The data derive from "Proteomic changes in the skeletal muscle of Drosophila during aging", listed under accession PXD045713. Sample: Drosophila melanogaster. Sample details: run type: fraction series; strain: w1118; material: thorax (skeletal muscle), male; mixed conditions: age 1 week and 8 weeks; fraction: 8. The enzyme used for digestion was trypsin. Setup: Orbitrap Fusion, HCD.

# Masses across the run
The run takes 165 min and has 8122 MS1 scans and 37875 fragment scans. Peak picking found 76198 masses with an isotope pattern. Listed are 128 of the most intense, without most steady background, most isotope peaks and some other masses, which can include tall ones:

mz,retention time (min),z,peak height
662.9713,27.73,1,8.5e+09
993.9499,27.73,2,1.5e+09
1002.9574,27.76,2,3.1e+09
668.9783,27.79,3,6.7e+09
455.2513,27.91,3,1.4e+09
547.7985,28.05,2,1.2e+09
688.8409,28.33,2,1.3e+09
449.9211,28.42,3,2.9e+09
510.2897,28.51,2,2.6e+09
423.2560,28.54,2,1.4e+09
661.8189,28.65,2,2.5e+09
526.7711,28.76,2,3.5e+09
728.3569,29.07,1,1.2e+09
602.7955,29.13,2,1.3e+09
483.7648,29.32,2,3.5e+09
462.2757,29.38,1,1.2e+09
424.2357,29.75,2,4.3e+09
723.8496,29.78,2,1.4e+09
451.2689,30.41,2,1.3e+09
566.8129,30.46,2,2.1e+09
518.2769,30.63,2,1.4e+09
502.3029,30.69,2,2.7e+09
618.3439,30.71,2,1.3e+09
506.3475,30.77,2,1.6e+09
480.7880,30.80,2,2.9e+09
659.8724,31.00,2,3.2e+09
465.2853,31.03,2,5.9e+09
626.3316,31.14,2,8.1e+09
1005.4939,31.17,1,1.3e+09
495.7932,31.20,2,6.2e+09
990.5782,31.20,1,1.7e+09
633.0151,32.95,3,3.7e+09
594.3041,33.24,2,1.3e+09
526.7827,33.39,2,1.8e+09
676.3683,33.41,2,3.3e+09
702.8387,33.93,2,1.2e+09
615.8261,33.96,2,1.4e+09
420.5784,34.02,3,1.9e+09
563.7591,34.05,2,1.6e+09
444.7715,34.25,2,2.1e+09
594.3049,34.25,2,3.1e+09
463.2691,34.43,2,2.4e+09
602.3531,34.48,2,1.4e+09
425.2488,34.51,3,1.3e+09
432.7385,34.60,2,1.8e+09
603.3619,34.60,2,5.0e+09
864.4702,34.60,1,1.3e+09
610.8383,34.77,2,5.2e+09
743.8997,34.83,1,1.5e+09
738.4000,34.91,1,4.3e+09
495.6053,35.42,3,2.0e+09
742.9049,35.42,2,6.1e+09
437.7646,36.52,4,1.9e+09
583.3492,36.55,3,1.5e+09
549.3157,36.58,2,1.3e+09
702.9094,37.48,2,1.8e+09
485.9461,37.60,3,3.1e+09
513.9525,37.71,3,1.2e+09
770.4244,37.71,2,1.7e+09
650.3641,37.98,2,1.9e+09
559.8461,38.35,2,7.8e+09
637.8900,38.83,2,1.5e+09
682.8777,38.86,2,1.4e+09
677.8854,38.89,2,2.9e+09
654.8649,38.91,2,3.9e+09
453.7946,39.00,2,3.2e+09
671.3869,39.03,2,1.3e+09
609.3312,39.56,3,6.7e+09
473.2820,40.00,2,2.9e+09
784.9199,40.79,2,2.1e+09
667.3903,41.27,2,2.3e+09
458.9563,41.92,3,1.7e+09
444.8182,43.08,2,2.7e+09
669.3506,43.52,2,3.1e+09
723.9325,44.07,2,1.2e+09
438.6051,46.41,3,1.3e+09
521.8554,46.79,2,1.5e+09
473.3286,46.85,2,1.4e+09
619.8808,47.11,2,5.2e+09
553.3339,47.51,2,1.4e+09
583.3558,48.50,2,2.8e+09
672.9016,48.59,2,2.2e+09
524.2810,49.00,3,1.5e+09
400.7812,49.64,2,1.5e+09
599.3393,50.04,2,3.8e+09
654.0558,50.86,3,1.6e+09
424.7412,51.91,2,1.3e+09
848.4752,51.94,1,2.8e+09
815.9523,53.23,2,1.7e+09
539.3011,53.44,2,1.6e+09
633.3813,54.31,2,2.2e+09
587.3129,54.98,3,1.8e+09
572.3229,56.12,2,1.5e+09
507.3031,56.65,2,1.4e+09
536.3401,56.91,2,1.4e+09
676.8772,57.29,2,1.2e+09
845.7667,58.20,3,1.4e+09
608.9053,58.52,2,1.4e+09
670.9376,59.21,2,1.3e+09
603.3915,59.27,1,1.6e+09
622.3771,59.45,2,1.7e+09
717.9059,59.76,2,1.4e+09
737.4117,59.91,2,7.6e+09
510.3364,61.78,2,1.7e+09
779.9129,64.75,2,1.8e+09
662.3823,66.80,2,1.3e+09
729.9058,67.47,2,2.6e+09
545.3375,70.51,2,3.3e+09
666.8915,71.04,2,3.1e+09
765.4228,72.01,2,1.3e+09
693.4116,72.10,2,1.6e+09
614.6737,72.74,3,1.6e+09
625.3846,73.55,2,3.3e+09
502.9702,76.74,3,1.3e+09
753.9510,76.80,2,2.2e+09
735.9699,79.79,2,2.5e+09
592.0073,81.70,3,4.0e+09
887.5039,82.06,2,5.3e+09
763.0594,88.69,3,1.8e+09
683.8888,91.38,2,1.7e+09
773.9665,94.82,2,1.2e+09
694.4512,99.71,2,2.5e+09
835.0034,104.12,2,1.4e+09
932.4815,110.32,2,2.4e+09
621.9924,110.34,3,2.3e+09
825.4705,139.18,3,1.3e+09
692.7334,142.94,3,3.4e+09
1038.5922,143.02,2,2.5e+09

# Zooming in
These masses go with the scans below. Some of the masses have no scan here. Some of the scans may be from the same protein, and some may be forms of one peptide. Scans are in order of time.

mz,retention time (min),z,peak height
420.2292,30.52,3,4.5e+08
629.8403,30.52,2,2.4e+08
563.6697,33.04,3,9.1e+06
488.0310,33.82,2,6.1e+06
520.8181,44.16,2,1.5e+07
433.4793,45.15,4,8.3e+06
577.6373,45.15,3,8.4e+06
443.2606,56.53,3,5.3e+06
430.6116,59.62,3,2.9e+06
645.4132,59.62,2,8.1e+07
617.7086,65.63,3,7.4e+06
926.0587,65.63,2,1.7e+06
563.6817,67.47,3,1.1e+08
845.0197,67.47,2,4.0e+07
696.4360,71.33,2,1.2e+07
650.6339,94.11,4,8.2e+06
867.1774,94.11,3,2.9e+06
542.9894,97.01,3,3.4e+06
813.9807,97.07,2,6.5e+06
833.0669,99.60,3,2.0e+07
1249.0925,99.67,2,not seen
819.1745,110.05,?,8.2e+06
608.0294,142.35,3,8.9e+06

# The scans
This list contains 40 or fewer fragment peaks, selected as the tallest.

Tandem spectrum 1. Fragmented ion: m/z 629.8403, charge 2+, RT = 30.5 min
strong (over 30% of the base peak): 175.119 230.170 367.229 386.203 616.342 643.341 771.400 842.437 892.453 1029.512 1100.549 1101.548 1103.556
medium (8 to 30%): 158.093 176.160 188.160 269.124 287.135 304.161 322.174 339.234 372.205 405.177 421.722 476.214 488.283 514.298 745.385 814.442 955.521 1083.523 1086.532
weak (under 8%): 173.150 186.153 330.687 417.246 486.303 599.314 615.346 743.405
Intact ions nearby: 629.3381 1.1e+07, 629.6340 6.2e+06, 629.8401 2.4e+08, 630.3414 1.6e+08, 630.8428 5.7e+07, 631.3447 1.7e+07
Best match: (+229.16)-HFEQAIER 0.99
Source protein: AFG3 like matrix AAA peptidase subunit 2, isoform A (Afg3l2, Q8T4G5)
Peaks accounted for: 158.093 = y1-NH3, 175.119 = y1, 230.170 = cleaved tag, 287.135 = y2-NH3, 304.161 = y2, 339.234 = a1, 367.229 = b1, 386.203 = b4++, 405.177 = internal FEQ, 417.246 = y3, 421.722 = b5++, 476.214 = internal FEQA, 486.303 = a2, 488.283 = y4, 514.298 = b2, 599.314 = y5-NH3, 615.346 = a3, 616.342 = y5, 643.341 = b3, 743.405 = a4, 745.385 = y6, 771.400 = b4, 814.442 = a5, 842.437 = b5, 892.453 = y7, 955.521 = b6

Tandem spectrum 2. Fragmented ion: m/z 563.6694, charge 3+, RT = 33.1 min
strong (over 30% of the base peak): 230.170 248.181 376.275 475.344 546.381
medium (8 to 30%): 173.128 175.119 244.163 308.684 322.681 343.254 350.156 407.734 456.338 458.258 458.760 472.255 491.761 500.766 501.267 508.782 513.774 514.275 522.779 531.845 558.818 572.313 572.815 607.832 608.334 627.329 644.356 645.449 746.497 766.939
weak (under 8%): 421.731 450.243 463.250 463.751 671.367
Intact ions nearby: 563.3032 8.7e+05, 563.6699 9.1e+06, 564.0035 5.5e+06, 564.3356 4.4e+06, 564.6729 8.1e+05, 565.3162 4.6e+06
Best match: (+229.16)-REEPTTTVAVK(+229.16) 0.99
Source protein: PDGF- and VEGF-receptor related, isoform J (Pvr, E1JHB7)
Peaks accounted for: 230.170 = cleaved tag, 322.681 = b3++, 376.275 = y1, 421.731 = b5++, 463.250 = b6-H2O++, 463.751 = b6-H2O++ isotope, 472.255 = b6++, 475.344 = y2, 513.774 = b7-H2O++, 514.275 = b7-H2O++ isotope, 522.779 = b7++, 546.381 = y3, 572.313 = b8++, 572.815 = b8++ isotope, 607.832 = b9++, 608.334 = b9++ isotope, 627.329 = b3-NH3, 644.356 = b3, 645.449 = y4, 746.497 = y5

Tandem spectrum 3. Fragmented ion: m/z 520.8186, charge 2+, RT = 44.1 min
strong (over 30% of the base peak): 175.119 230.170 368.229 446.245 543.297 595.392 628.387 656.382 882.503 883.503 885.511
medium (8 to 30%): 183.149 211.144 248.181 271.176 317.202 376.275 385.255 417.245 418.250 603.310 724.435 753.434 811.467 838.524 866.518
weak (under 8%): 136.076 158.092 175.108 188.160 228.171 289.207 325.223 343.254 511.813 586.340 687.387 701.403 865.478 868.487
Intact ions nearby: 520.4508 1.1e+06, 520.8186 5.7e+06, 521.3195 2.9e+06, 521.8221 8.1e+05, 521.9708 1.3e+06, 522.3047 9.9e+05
Best match: (+229.16)-SEPIPIR 0.99
Source protein: Uncharacterized protein, isoform D (Dmel\CG2698, A0A0B4K6B9)
Peaks accounted for: 158.092 = y1-NH3, 175.119 = y1, 183.149 = internal PI-CO, 211.144 = internal PI, 230.170 = cleaved tag, 271.176 = y2-NH3, 289.207 = a1, 317.202 = b1, 368.229 = y3-NH3, 385.255 = y3, 418.250 = a2, 446.245 = b2, 511.813 = parent-H2O++, 543.297 = b3, 595.392 = y5, 628.387 = a4, 656.382 = b4, 724.435 = y6, 753.434 = b5, 838.524 = a6, 866.518 = b6

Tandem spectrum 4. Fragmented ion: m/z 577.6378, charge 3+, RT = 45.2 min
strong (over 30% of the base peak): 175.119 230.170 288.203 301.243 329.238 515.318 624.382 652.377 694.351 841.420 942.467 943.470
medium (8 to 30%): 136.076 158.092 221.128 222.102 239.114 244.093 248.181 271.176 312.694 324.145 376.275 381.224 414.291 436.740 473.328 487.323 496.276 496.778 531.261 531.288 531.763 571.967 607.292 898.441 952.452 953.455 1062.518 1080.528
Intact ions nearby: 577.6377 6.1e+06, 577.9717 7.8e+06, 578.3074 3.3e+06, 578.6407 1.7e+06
Best match: (+229.16)-VWHHTFYNELR 0.99
Source protein: Actin, larval muscle (Act79B, P02574)
Peaks accounted for: 136.076 = imm. Y, 158.092 = y1-NH3, 175.119 = y1, 230.170 = cleaved tag, 239.114 = internal HT, 244.093 = internal NE, 271.176 = y2-NH3, 288.203 = y2, 301.243 = a1, 324.145 = internal WH, 329.238 = b1, 436.740 = b5-H2O++, 487.323 = a2, 515.318 = b2, 531.261 = y8-H2O++, 531.288 = y4, 531.763 = y8-H2O++ isotope, 571.967 = parent-NH3+++, 624.382 = a3, 652.377 = b3, 694.351 = y5, 841.420 = y6, 942.467 = y7, 943.470 = y7 isotope

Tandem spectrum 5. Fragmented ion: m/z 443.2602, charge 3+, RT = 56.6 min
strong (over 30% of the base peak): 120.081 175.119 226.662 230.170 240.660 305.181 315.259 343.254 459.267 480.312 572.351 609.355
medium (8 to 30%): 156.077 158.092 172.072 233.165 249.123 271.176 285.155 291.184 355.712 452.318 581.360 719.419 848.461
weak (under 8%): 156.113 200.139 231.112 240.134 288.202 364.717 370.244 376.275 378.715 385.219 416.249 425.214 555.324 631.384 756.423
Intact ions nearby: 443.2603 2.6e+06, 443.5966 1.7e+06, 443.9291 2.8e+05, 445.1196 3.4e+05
Best match: (+229.16)-IHEFIGNIR 0.99
Source protein: Coiled-coil domain-containing protein 22 homolog (CG9951, Q9VVB4)
Peaks accounted for: 120.081 = imm. F, 158.092 = y1-NH3, 172.072 = internal GN, 175.119 = y1, 230.170 = cleaved tag, 240.660 = b2++, 271.176 = y2-NH3, 285.155 = internal IGN, 288.202 = y2, 305.181 = b3++, 315.259 = a1, 343.254 = b1, 378.715 = b4++, 385.219 = y3-NH3, 452.318 = a2, 459.267 = y4, 480.312 = b2, 555.324 = y5-NH3, 572.351 = y5, 581.360 = a3, 609.355 = b3, 719.419 = y6, 756.423 = b4, 848.461 = y7

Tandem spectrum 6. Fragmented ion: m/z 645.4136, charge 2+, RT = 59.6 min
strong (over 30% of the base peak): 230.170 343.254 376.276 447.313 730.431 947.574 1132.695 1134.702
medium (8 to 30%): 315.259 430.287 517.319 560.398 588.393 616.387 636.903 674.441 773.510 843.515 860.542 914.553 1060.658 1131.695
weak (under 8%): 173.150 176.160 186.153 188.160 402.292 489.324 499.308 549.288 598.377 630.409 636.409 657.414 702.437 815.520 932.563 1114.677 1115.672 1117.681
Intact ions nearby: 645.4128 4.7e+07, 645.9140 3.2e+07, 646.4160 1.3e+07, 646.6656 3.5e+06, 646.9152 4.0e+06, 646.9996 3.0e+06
Best match: (+229.16)-LSSVNLAK(+229.16) 0.99
Source protein: LD11952p (CG7675-RB, D0IQ98)
Peaks accounted for: 230.170 = cleaved tag, 315.259 = a1, 343.254 = b1, 376.276 = y1, 402.292 = a2, 430.287 = b2, 447.313 = y2, 489.324 = a3, 499.308 = b3-H2O, 517.319 = b3, 560.398 = y3, 588.393 = a4, 598.377 = b4-H2O, 616.387 = b4, 636.409 = parent-H2O++, 636.903 = parent-NH3++, 657.414 = y4-NH3, 674.441 = y4, 702.437 = a5, 730.431 = b5, 773.510 = y5, 815.520 = a6, 843.515 = b6, 860.542 = y6, 914.553 = b7, 947.574 = y7

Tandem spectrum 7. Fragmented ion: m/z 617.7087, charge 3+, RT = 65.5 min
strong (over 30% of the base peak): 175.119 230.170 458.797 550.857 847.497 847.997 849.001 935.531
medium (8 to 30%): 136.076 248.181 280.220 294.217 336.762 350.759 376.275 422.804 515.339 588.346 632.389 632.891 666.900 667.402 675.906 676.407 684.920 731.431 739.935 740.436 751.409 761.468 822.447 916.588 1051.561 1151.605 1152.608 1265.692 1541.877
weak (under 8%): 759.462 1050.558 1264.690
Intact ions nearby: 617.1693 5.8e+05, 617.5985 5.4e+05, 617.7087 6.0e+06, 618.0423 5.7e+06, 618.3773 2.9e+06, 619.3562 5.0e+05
Best match: (+229.16)-K(+229.16)ITDIAYSQVVR 0.99
Source protein: AFG3 like matrix AAA peptidase subunit 2, isoform A (Afg3l2, Q8T4G5)
Peaks accounted for: 136.076 = imm. Y, 175.119 = y1, 230.170 = cleaved tag, 294.217 = b1++, 350.759 = b2++, 458.797 = b4++, 515.339 = b5++, 550.857 = b6++, 588.346 = y5, 632.389 = b7++, 666.900 = b8-H2O++, 675.906 = b8++, 676.407 = b8++ isotope, 739.935 = b9++, 740.436 = b9++ isotope, 751.409 = y6, 822.447 = y7, 916.588 = b4, 935.531 = y8, 1050.558 = y9, 1051.561 = y9 isotope, 1151.605 = y10, 1152.608 = y10 isotope, 1264.690 = y11

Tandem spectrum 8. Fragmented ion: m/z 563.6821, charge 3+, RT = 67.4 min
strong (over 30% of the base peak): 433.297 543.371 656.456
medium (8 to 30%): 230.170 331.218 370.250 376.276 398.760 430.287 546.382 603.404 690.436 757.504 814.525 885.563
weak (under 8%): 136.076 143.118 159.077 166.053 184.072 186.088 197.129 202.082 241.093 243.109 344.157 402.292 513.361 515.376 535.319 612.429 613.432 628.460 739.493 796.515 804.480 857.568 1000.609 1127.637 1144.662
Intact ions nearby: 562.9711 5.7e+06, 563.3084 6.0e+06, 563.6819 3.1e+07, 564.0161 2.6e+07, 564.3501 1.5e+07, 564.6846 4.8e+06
Best match: (+229.16)-TVIITGANSGIGK(+229.16) 0.99
Source protein: LD11952p (CG7675-RB, D0IQ98)
Peaks accounted for: 159.077 = internal TG, 184.072 = internal NS-H2O, 186.088 = internal AN, 202.082 = internal NS, 230.170 = cleaved tag, 243.109 = internal GAN, 331.218 = b1, 344.157 = internal TGAN, 376.276 = y1, 402.292 = a2, 430.287 = b2, 433.297 = y2, 515.376 = a3, 543.371 = b3, 546.382 = y3, 603.404 = y4, 628.460 = a4, 656.456 = b4, 690.436 = y5, 739.493 = b5-H2O, 757.504 = b5, 796.515 = b6-H2O, 804.480 = y6, 814.525 = b6, 857.568 = a7, 885.563 = b7

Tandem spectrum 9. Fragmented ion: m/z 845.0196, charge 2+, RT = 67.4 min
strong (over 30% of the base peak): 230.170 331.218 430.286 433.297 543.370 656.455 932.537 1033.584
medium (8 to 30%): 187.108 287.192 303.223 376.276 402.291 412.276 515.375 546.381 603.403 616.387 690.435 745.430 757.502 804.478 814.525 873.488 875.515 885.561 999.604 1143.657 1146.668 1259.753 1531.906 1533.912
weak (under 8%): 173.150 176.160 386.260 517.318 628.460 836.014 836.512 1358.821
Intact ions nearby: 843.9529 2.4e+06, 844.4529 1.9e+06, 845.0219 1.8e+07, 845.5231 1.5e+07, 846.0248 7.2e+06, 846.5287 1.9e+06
The same neutral mass as scan 8, at another charge and at about the same time. The peaks in common include scan 8's b6, b7, y1, y2, y3, y4, y5 and y6.
Best match: (+229.16)-TVIITGANSGIGK(+229.16) 0.99
Source protein: LD11952p (CG7675-RB, D0IQ98)
Peaks accounted for: 230.170 = cleaved tag, 303.223 = a1, 331.218 = b1, 376.276 = y1, 402.291 = a2, 412.276 = b2-H2O, 430.286 = b2, 433.297 = y2, 515.375 = a3, 543.370 = b3, 546.381 = y3, 603.403 = y4, 628.460 = a4, 656.455 = b4, 690.435 = y5, 757.502 = b5, 804.478 = y6, 814.525 = b6, 836.014 = parent-H2O++, 836.512 = parent-NH3++, 875.515 = y7, 885.561 = b7, 932.537 = y8, 999.604 = b8, 1033.584 = y9, 1143.657 = b10, 1146.668 = y10, 1259.753 = y11, 1358.821 = y12

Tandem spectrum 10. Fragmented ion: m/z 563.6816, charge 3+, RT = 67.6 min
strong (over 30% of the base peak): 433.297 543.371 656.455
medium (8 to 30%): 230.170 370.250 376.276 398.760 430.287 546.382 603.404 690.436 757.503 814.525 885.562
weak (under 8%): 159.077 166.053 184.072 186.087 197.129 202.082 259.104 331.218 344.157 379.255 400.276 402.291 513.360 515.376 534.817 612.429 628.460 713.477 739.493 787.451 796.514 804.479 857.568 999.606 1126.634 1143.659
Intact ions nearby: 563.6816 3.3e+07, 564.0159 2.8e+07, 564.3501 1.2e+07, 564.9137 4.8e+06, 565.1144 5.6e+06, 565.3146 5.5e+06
The same precursor as scan 8 and at about the same time. Recurring here: scan 8's b6, b7, y1, y2, y3, y4, y5 and y6.
Best match: (+229.16)-TVIITGANSGIGK(+229.16) 0.99
Source protein: LD11952p (CG7675-RB, D0IQ98)
Peaks accounted for: 159.077 = internal TG, 184.072 = internal NS-H2O, 186.087 = internal AN, 202.082 = internal NS, 230.170 = cleaved tag, 259.104 = internal NSG, 331.218 = b1, 344.157 = internal TGAN, 376.276 = y1, 402.291 = a2, 430.287 = b2, 433.297 = y2, 515.376 = a3, 543.371 = b3, 546.382 = y3, 603.404 = y4, 628.460 = a4, 656.455 = b4, 690.436 = y5, 739.493 = b5-H2O, 757.503 = b5, 787.451 = y6-NH3, 796.514 = b6-H2O, 804.479 = y6, 814.525 = b6, 857.568 = a7, 885.562 = b7, 999.606 = b8, 1126.634 = b10-NH3, 1143.659 = b10

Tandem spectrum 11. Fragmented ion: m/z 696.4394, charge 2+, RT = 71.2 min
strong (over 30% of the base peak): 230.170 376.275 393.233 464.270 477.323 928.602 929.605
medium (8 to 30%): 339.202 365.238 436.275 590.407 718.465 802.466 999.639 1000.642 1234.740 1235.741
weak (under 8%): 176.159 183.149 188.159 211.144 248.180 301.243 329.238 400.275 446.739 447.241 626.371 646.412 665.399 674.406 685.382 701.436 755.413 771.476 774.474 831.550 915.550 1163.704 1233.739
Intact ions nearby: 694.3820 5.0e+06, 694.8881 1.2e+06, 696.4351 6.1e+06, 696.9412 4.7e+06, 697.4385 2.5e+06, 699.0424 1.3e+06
Best match: (+229.16)-YAPLQITK(+229.16) 0.99
Source protein: Uncharacterized protein, isoform D (Dmel\CG2698, A0A0B4K6B9)
Peaks accounted for: 183.149 = internal PL-CO, 211.144 = internal PL, 230.170 = cleaved tag, 339.202 = internal PLQ, 365.238 = a1, 376.275 = y1, 393.233 = b1, 436.275 = a2, 464.270 = b2, 477.323 = y2, 590.407 = y3, 646.412 = a4, 674.406 = b4, 701.436 = y4-NH3, 718.465 = y4, 774.474 = a5, 802.466 = b5, 831.550 = y5, 915.550 = b6, 928.602 = y6, 929.605 = y6 isotope, 999.639 = y7, 1000.642 = y7 isotope

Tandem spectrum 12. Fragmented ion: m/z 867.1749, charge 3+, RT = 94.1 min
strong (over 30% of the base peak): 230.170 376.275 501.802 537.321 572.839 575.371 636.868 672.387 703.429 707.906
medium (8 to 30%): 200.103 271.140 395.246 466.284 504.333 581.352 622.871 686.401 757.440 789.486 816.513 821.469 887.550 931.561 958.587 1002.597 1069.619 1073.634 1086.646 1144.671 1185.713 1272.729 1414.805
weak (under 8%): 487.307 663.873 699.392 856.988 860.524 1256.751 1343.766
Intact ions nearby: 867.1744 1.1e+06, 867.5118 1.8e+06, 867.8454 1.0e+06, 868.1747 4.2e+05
Best match: (+229.16)-K(+229.16)SDAAAAAQAAVQAAIQAQK(+229.16) 0.99
Source protein: Thin, isoform C (tn, B7YZK8)
Peaks accounted for: 200.103 = internal AQ, 230.170 = cleaved tag, 271.140 = internal AAQ, 376.275 = y1, 395.246 = b3++, 466.284 = b5++, 487.307 = y2-NH3, 501.802 = b6++, 504.333 = y2, 537.321 = b7++, 572.839 = b8++, 575.371 = y3, 636.868 = b9++, 663.873 = b10-NH3++, 672.387 = b10++, 686.401 = y4-NH3, 699.392 = b11-NH3++, 703.429 = y4, 707.906 = b11++, 757.440 = b12++, 789.486 = b3, 816.513 = y5, 821.469 = b13++, 856.988 = b14++, 860.524 = b4, 887.550 = y6, 931.561 = b5, 958.587 = y7, 1002.597 = b6, 1069.619 = y8-NH3, 1073.634 = b7, 1086.646 = y8, 1144.671 = b8, 1185.713 = y9, 1256.751 = y10, 1272.729 = b9, 1343.766 = b10, 1414.805 = b11

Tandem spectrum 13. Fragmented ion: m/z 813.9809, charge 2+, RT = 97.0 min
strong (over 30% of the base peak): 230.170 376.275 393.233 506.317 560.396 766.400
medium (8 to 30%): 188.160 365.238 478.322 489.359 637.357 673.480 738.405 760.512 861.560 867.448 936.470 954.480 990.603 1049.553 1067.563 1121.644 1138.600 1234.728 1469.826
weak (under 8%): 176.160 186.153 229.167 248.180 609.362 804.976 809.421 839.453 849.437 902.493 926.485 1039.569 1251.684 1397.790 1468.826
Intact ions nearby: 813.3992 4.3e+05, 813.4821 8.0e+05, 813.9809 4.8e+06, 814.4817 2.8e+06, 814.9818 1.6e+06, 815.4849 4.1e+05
Best match: (+229.16)-YLMETSLAIK(+229.16) 0.99
Source protein: Glutathione synthetase (Gss2, Q86B44)
Peaks accounted for: 230.170 = cleaved tag, 365.238 = a1, 376.275 = y1, 393.233 = b1, 478.322 = a2, 489.359 = y2, 506.317 = b2, 560.396 = y3, 609.362 = a3, 637.357 = b3, 673.480 = y4, 738.405 = a4, 760.512 = y5, 766.400 = b4, 804.976 = parent-H2O++, 839.453 = a5, 849.437 = b5-H2O, 861.560 = y6, 867.448 = b5, 926.485 = a6, 936.470 = b6-H2O, 954.480 = b6, 990.603 = y7, 1039.569 = a7, 1049.553 = b7-H2O, 1067.563 = b7, 1121.644 = y8, 1138.600 = b8, 1234.728 = y9, 1251.684 = b9

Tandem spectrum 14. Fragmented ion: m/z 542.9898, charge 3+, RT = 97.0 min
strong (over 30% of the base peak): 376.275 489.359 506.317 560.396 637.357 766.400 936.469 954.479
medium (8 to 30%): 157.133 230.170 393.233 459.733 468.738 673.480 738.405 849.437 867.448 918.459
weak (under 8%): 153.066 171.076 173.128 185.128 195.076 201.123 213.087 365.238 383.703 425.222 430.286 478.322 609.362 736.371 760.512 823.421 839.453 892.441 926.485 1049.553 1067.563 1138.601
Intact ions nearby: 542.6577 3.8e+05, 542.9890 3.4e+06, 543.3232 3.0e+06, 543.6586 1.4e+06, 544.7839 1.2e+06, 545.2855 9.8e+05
The same neutral mass as scan 13, in a different charge state and at about the same time. Shared peaks include scan 13's b6, b7, b8, y1, y2, y3, y4 and y5.
Best match: (+229.16)-YLMETSLAIK(+229.16) 0.99
Source protein: Glutathione synthetase (Gss2, Q86B44)
Peaks accounted for: 157.133 = internal LA-CO, 173.128 = internal SL-CO, 185.128 = internal LA, 201.123 = internal SL, 230.170 = cleaved tag, 365.238 = a1, 376.275 = y1, 393.233 = b1, 478.322 = a2, 489.359 = y2, 506.317 = b2, 560.396 = y3, 609.362 = a3, 637.357 = b3, 673.480 = y4, 738.405 = a4, 760.512 = y5, 766.400 = b4, 839.453 = a5, 849.437 = b5-H2O, 867.448 = b5, 926.485 = a6, 936.469 = b6-H2O, 954.479 = b6, 1049.553 = b7-H2O, 1067.563 = b7, 1138.601 = b8

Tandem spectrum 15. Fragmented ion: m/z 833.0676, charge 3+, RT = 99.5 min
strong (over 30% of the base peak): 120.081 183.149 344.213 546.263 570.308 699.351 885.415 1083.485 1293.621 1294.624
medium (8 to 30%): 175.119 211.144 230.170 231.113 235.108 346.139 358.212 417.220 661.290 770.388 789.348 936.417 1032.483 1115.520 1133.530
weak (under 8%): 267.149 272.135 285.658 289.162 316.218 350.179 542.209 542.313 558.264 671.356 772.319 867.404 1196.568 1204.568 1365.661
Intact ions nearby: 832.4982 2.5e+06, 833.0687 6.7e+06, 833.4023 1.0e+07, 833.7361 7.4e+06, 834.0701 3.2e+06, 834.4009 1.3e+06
Best match: (+229.16)-NPEEADFTAPIFFQDEQNR 0.99
Source protein: Chitinase-like protein Idgf1 (Idgf1, Q8MM24)
Peaks accounted for: 120.081 = imm. F, 175.119 = y1, 183.149 = internal PI-CO, 211.144 = internal PI, 230.170 = cleaved tag, 272.135 = y2-NH3, 289.162 = y2, 316.218 = a1, 344.213 = b1, 358.212 = internal PIF, 417.220 = y3, 542.209 = internal PEEAD, 542.313 = a3, 546.263 = y4, 570.308 = b3, 661.290 = y5, 671.356 = a4, 699.351 = b4, 770.388 = b5, 772.319 = y6-NH3, 789.348 = y6, 867.404 = b6-H2O, 885.415 = b6, 936.417 = y7, 1032.483 = b7, 1083.485 = y8, 1115.520 = b8-H2O, 1133.530 = b8, 1196.568 = y9, 1204.568 = b9, 1293.621 = y10, 1294.624 = y10 isotope

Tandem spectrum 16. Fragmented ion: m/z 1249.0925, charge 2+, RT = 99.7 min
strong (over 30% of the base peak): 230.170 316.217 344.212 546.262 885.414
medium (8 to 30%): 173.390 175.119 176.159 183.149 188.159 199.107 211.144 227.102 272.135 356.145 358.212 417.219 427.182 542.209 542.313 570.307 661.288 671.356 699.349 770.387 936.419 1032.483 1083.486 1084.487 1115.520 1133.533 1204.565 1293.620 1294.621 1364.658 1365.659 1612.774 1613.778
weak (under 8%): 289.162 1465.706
The same neutral mass as scan 15, at another charge and at about the same time. Recurring here: scan 15's y1, y2, y3, y4, y5, y7, y8 and y10.
Best match: (+229.16)-NPEEADFTAPIFFQDEQNR 0.99
Source protein: Chitinase-like protein Idgf1 (Idgf1, Q8MM24)
Peaks accounted for: 175.119 = y1, 183.149 = internal PI-CO, 199.107 = internal PE-CO, 211.144 = internal PI, 227.102 = internal PE, 230.170 = cleaved tag, 272.135 = y2-NH3, 289.162 = y2, 316.217 = a1, 344.212 = b1, 356.145 = internal PEE, 358.212 = internal PIF, 417.219 = y3, 427.182 = internal PEEA, 542.209 = internal PEEAD, 542.313 = a3, 546.262 = y4, 570.307 = b3, 661.288 = y5, 671.356 = a4, 699.349 = b4, 770.387 = b5, 885.414 = b6, 936.419 = y7, 1032.483 = b7, 1083.486 = y8, 1115.520 = b8-H2O, 1133.533 = b8, 1204.565 = b9, 1293.620 = y10, 1294.621 = y10 isotope, 1364.658 = y11, 1365.659 = y11 isotope, 1465.706 = y12, 1612.774 = y13, 1613.778 = y13 isotope

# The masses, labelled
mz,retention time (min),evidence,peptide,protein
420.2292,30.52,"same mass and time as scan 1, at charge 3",(+229.16)-HFEQAIER,Afg3l2
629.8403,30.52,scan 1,(+229.16)-HFEQAIER,Afg3l2
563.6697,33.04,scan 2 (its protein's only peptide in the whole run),(+229.16)-REEPTTTVAVK(+229.16),Pvr (rests on one peptide)
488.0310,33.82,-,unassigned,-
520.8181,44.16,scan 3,(+229.16)-SEPIPIR,"Uncharacterized protein, isoform D (A0A0B4K6B9)"
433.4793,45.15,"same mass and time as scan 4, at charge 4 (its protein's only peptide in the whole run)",(+229.16)-VWHHTFYNELR,Act79B (rests on one peptide)
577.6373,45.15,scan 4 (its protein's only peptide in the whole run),(+229.16)-VWHHTFYNELR,Act79B (rests on one peptide)
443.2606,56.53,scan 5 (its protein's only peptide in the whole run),(+229.16)-IHEFIGNIR,CG9951 (rests on one peptide)
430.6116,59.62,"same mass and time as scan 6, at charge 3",(+229.16)-LSSVNLAK(+229.16),LD11952p (D0IQ98)
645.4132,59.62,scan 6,(+229.16)-LSSVNLAK(+229.16),LD11952p (D0IQ98)
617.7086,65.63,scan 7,(+229.16)-K(+229.16)ITDIAYSQVVR,Afg3l2
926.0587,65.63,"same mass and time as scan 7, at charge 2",(+229.16)-K(+229.16)ITDIAYSQVVR,Afg3l2
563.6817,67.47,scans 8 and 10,(+229.16)-TVIITGANSGIGK(+229.16),LD11952p (D0IQ98)
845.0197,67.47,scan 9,(+229.16)-TVIITGANSGIGK(+229.16),LD11952p (D0IQ98)
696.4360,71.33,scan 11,(+229.16)-YAPLQITK(+229.16),"Uncharacterized protein, isoform D (A0A0B4K6B9)"
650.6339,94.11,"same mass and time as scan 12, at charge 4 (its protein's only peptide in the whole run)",(+229.16)-K(+229.16)SDAAAAAQAAVQAAIQAQK(+229.16),"Thin, isoform C (B7YZK8) (rests on one peptide)"
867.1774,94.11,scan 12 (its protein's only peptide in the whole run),(+229.16)-K(+229.16)SDAAAAAQAAVQAAIQAQK(+229.16),"Thin, isoform C (B7YZK8) (rests on one peptide)"
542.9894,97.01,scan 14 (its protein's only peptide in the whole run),(+229.16)-YLMETSLAIK(+229.16),Gss2 (rests on one peptide)
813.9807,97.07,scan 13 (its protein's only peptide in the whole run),(+229.16)-YLMETSLAIK(+229.16),Gss2 (rests on one peptide)
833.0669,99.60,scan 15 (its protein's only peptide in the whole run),(+229.16)-NPEEADFTAPIFFQDEQNR,Idgf1 (rests on one peptide)
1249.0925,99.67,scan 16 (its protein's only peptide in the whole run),(+229.16)-NPEEADFTAPIFFQDEQNR,Idgf1 (rests on one peptide)
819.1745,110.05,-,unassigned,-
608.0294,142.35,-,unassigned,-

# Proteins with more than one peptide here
- Scans 1 and 7: 2 peptides of AFG3 like matrix AAA peptidase subunit 2, isoform A (Afg3l2, Q8T4G5). These scans cover residues 562-569 and 670-681 of its 826 residues.
- Scans 3 and 11: 2 peptides of Uncharacterized protein, isoform D (Dmel\CG2698, A0A0B4K6B9). These scans cover residues 4-10 and 639-646 of its 869 residues.
- Scans 6, 8, 9 and 10: 2 peptides of LD11952p (CG7675-RB, D0IQ98). These scans cover residues 88-100 and 228-235 of its 370 residues.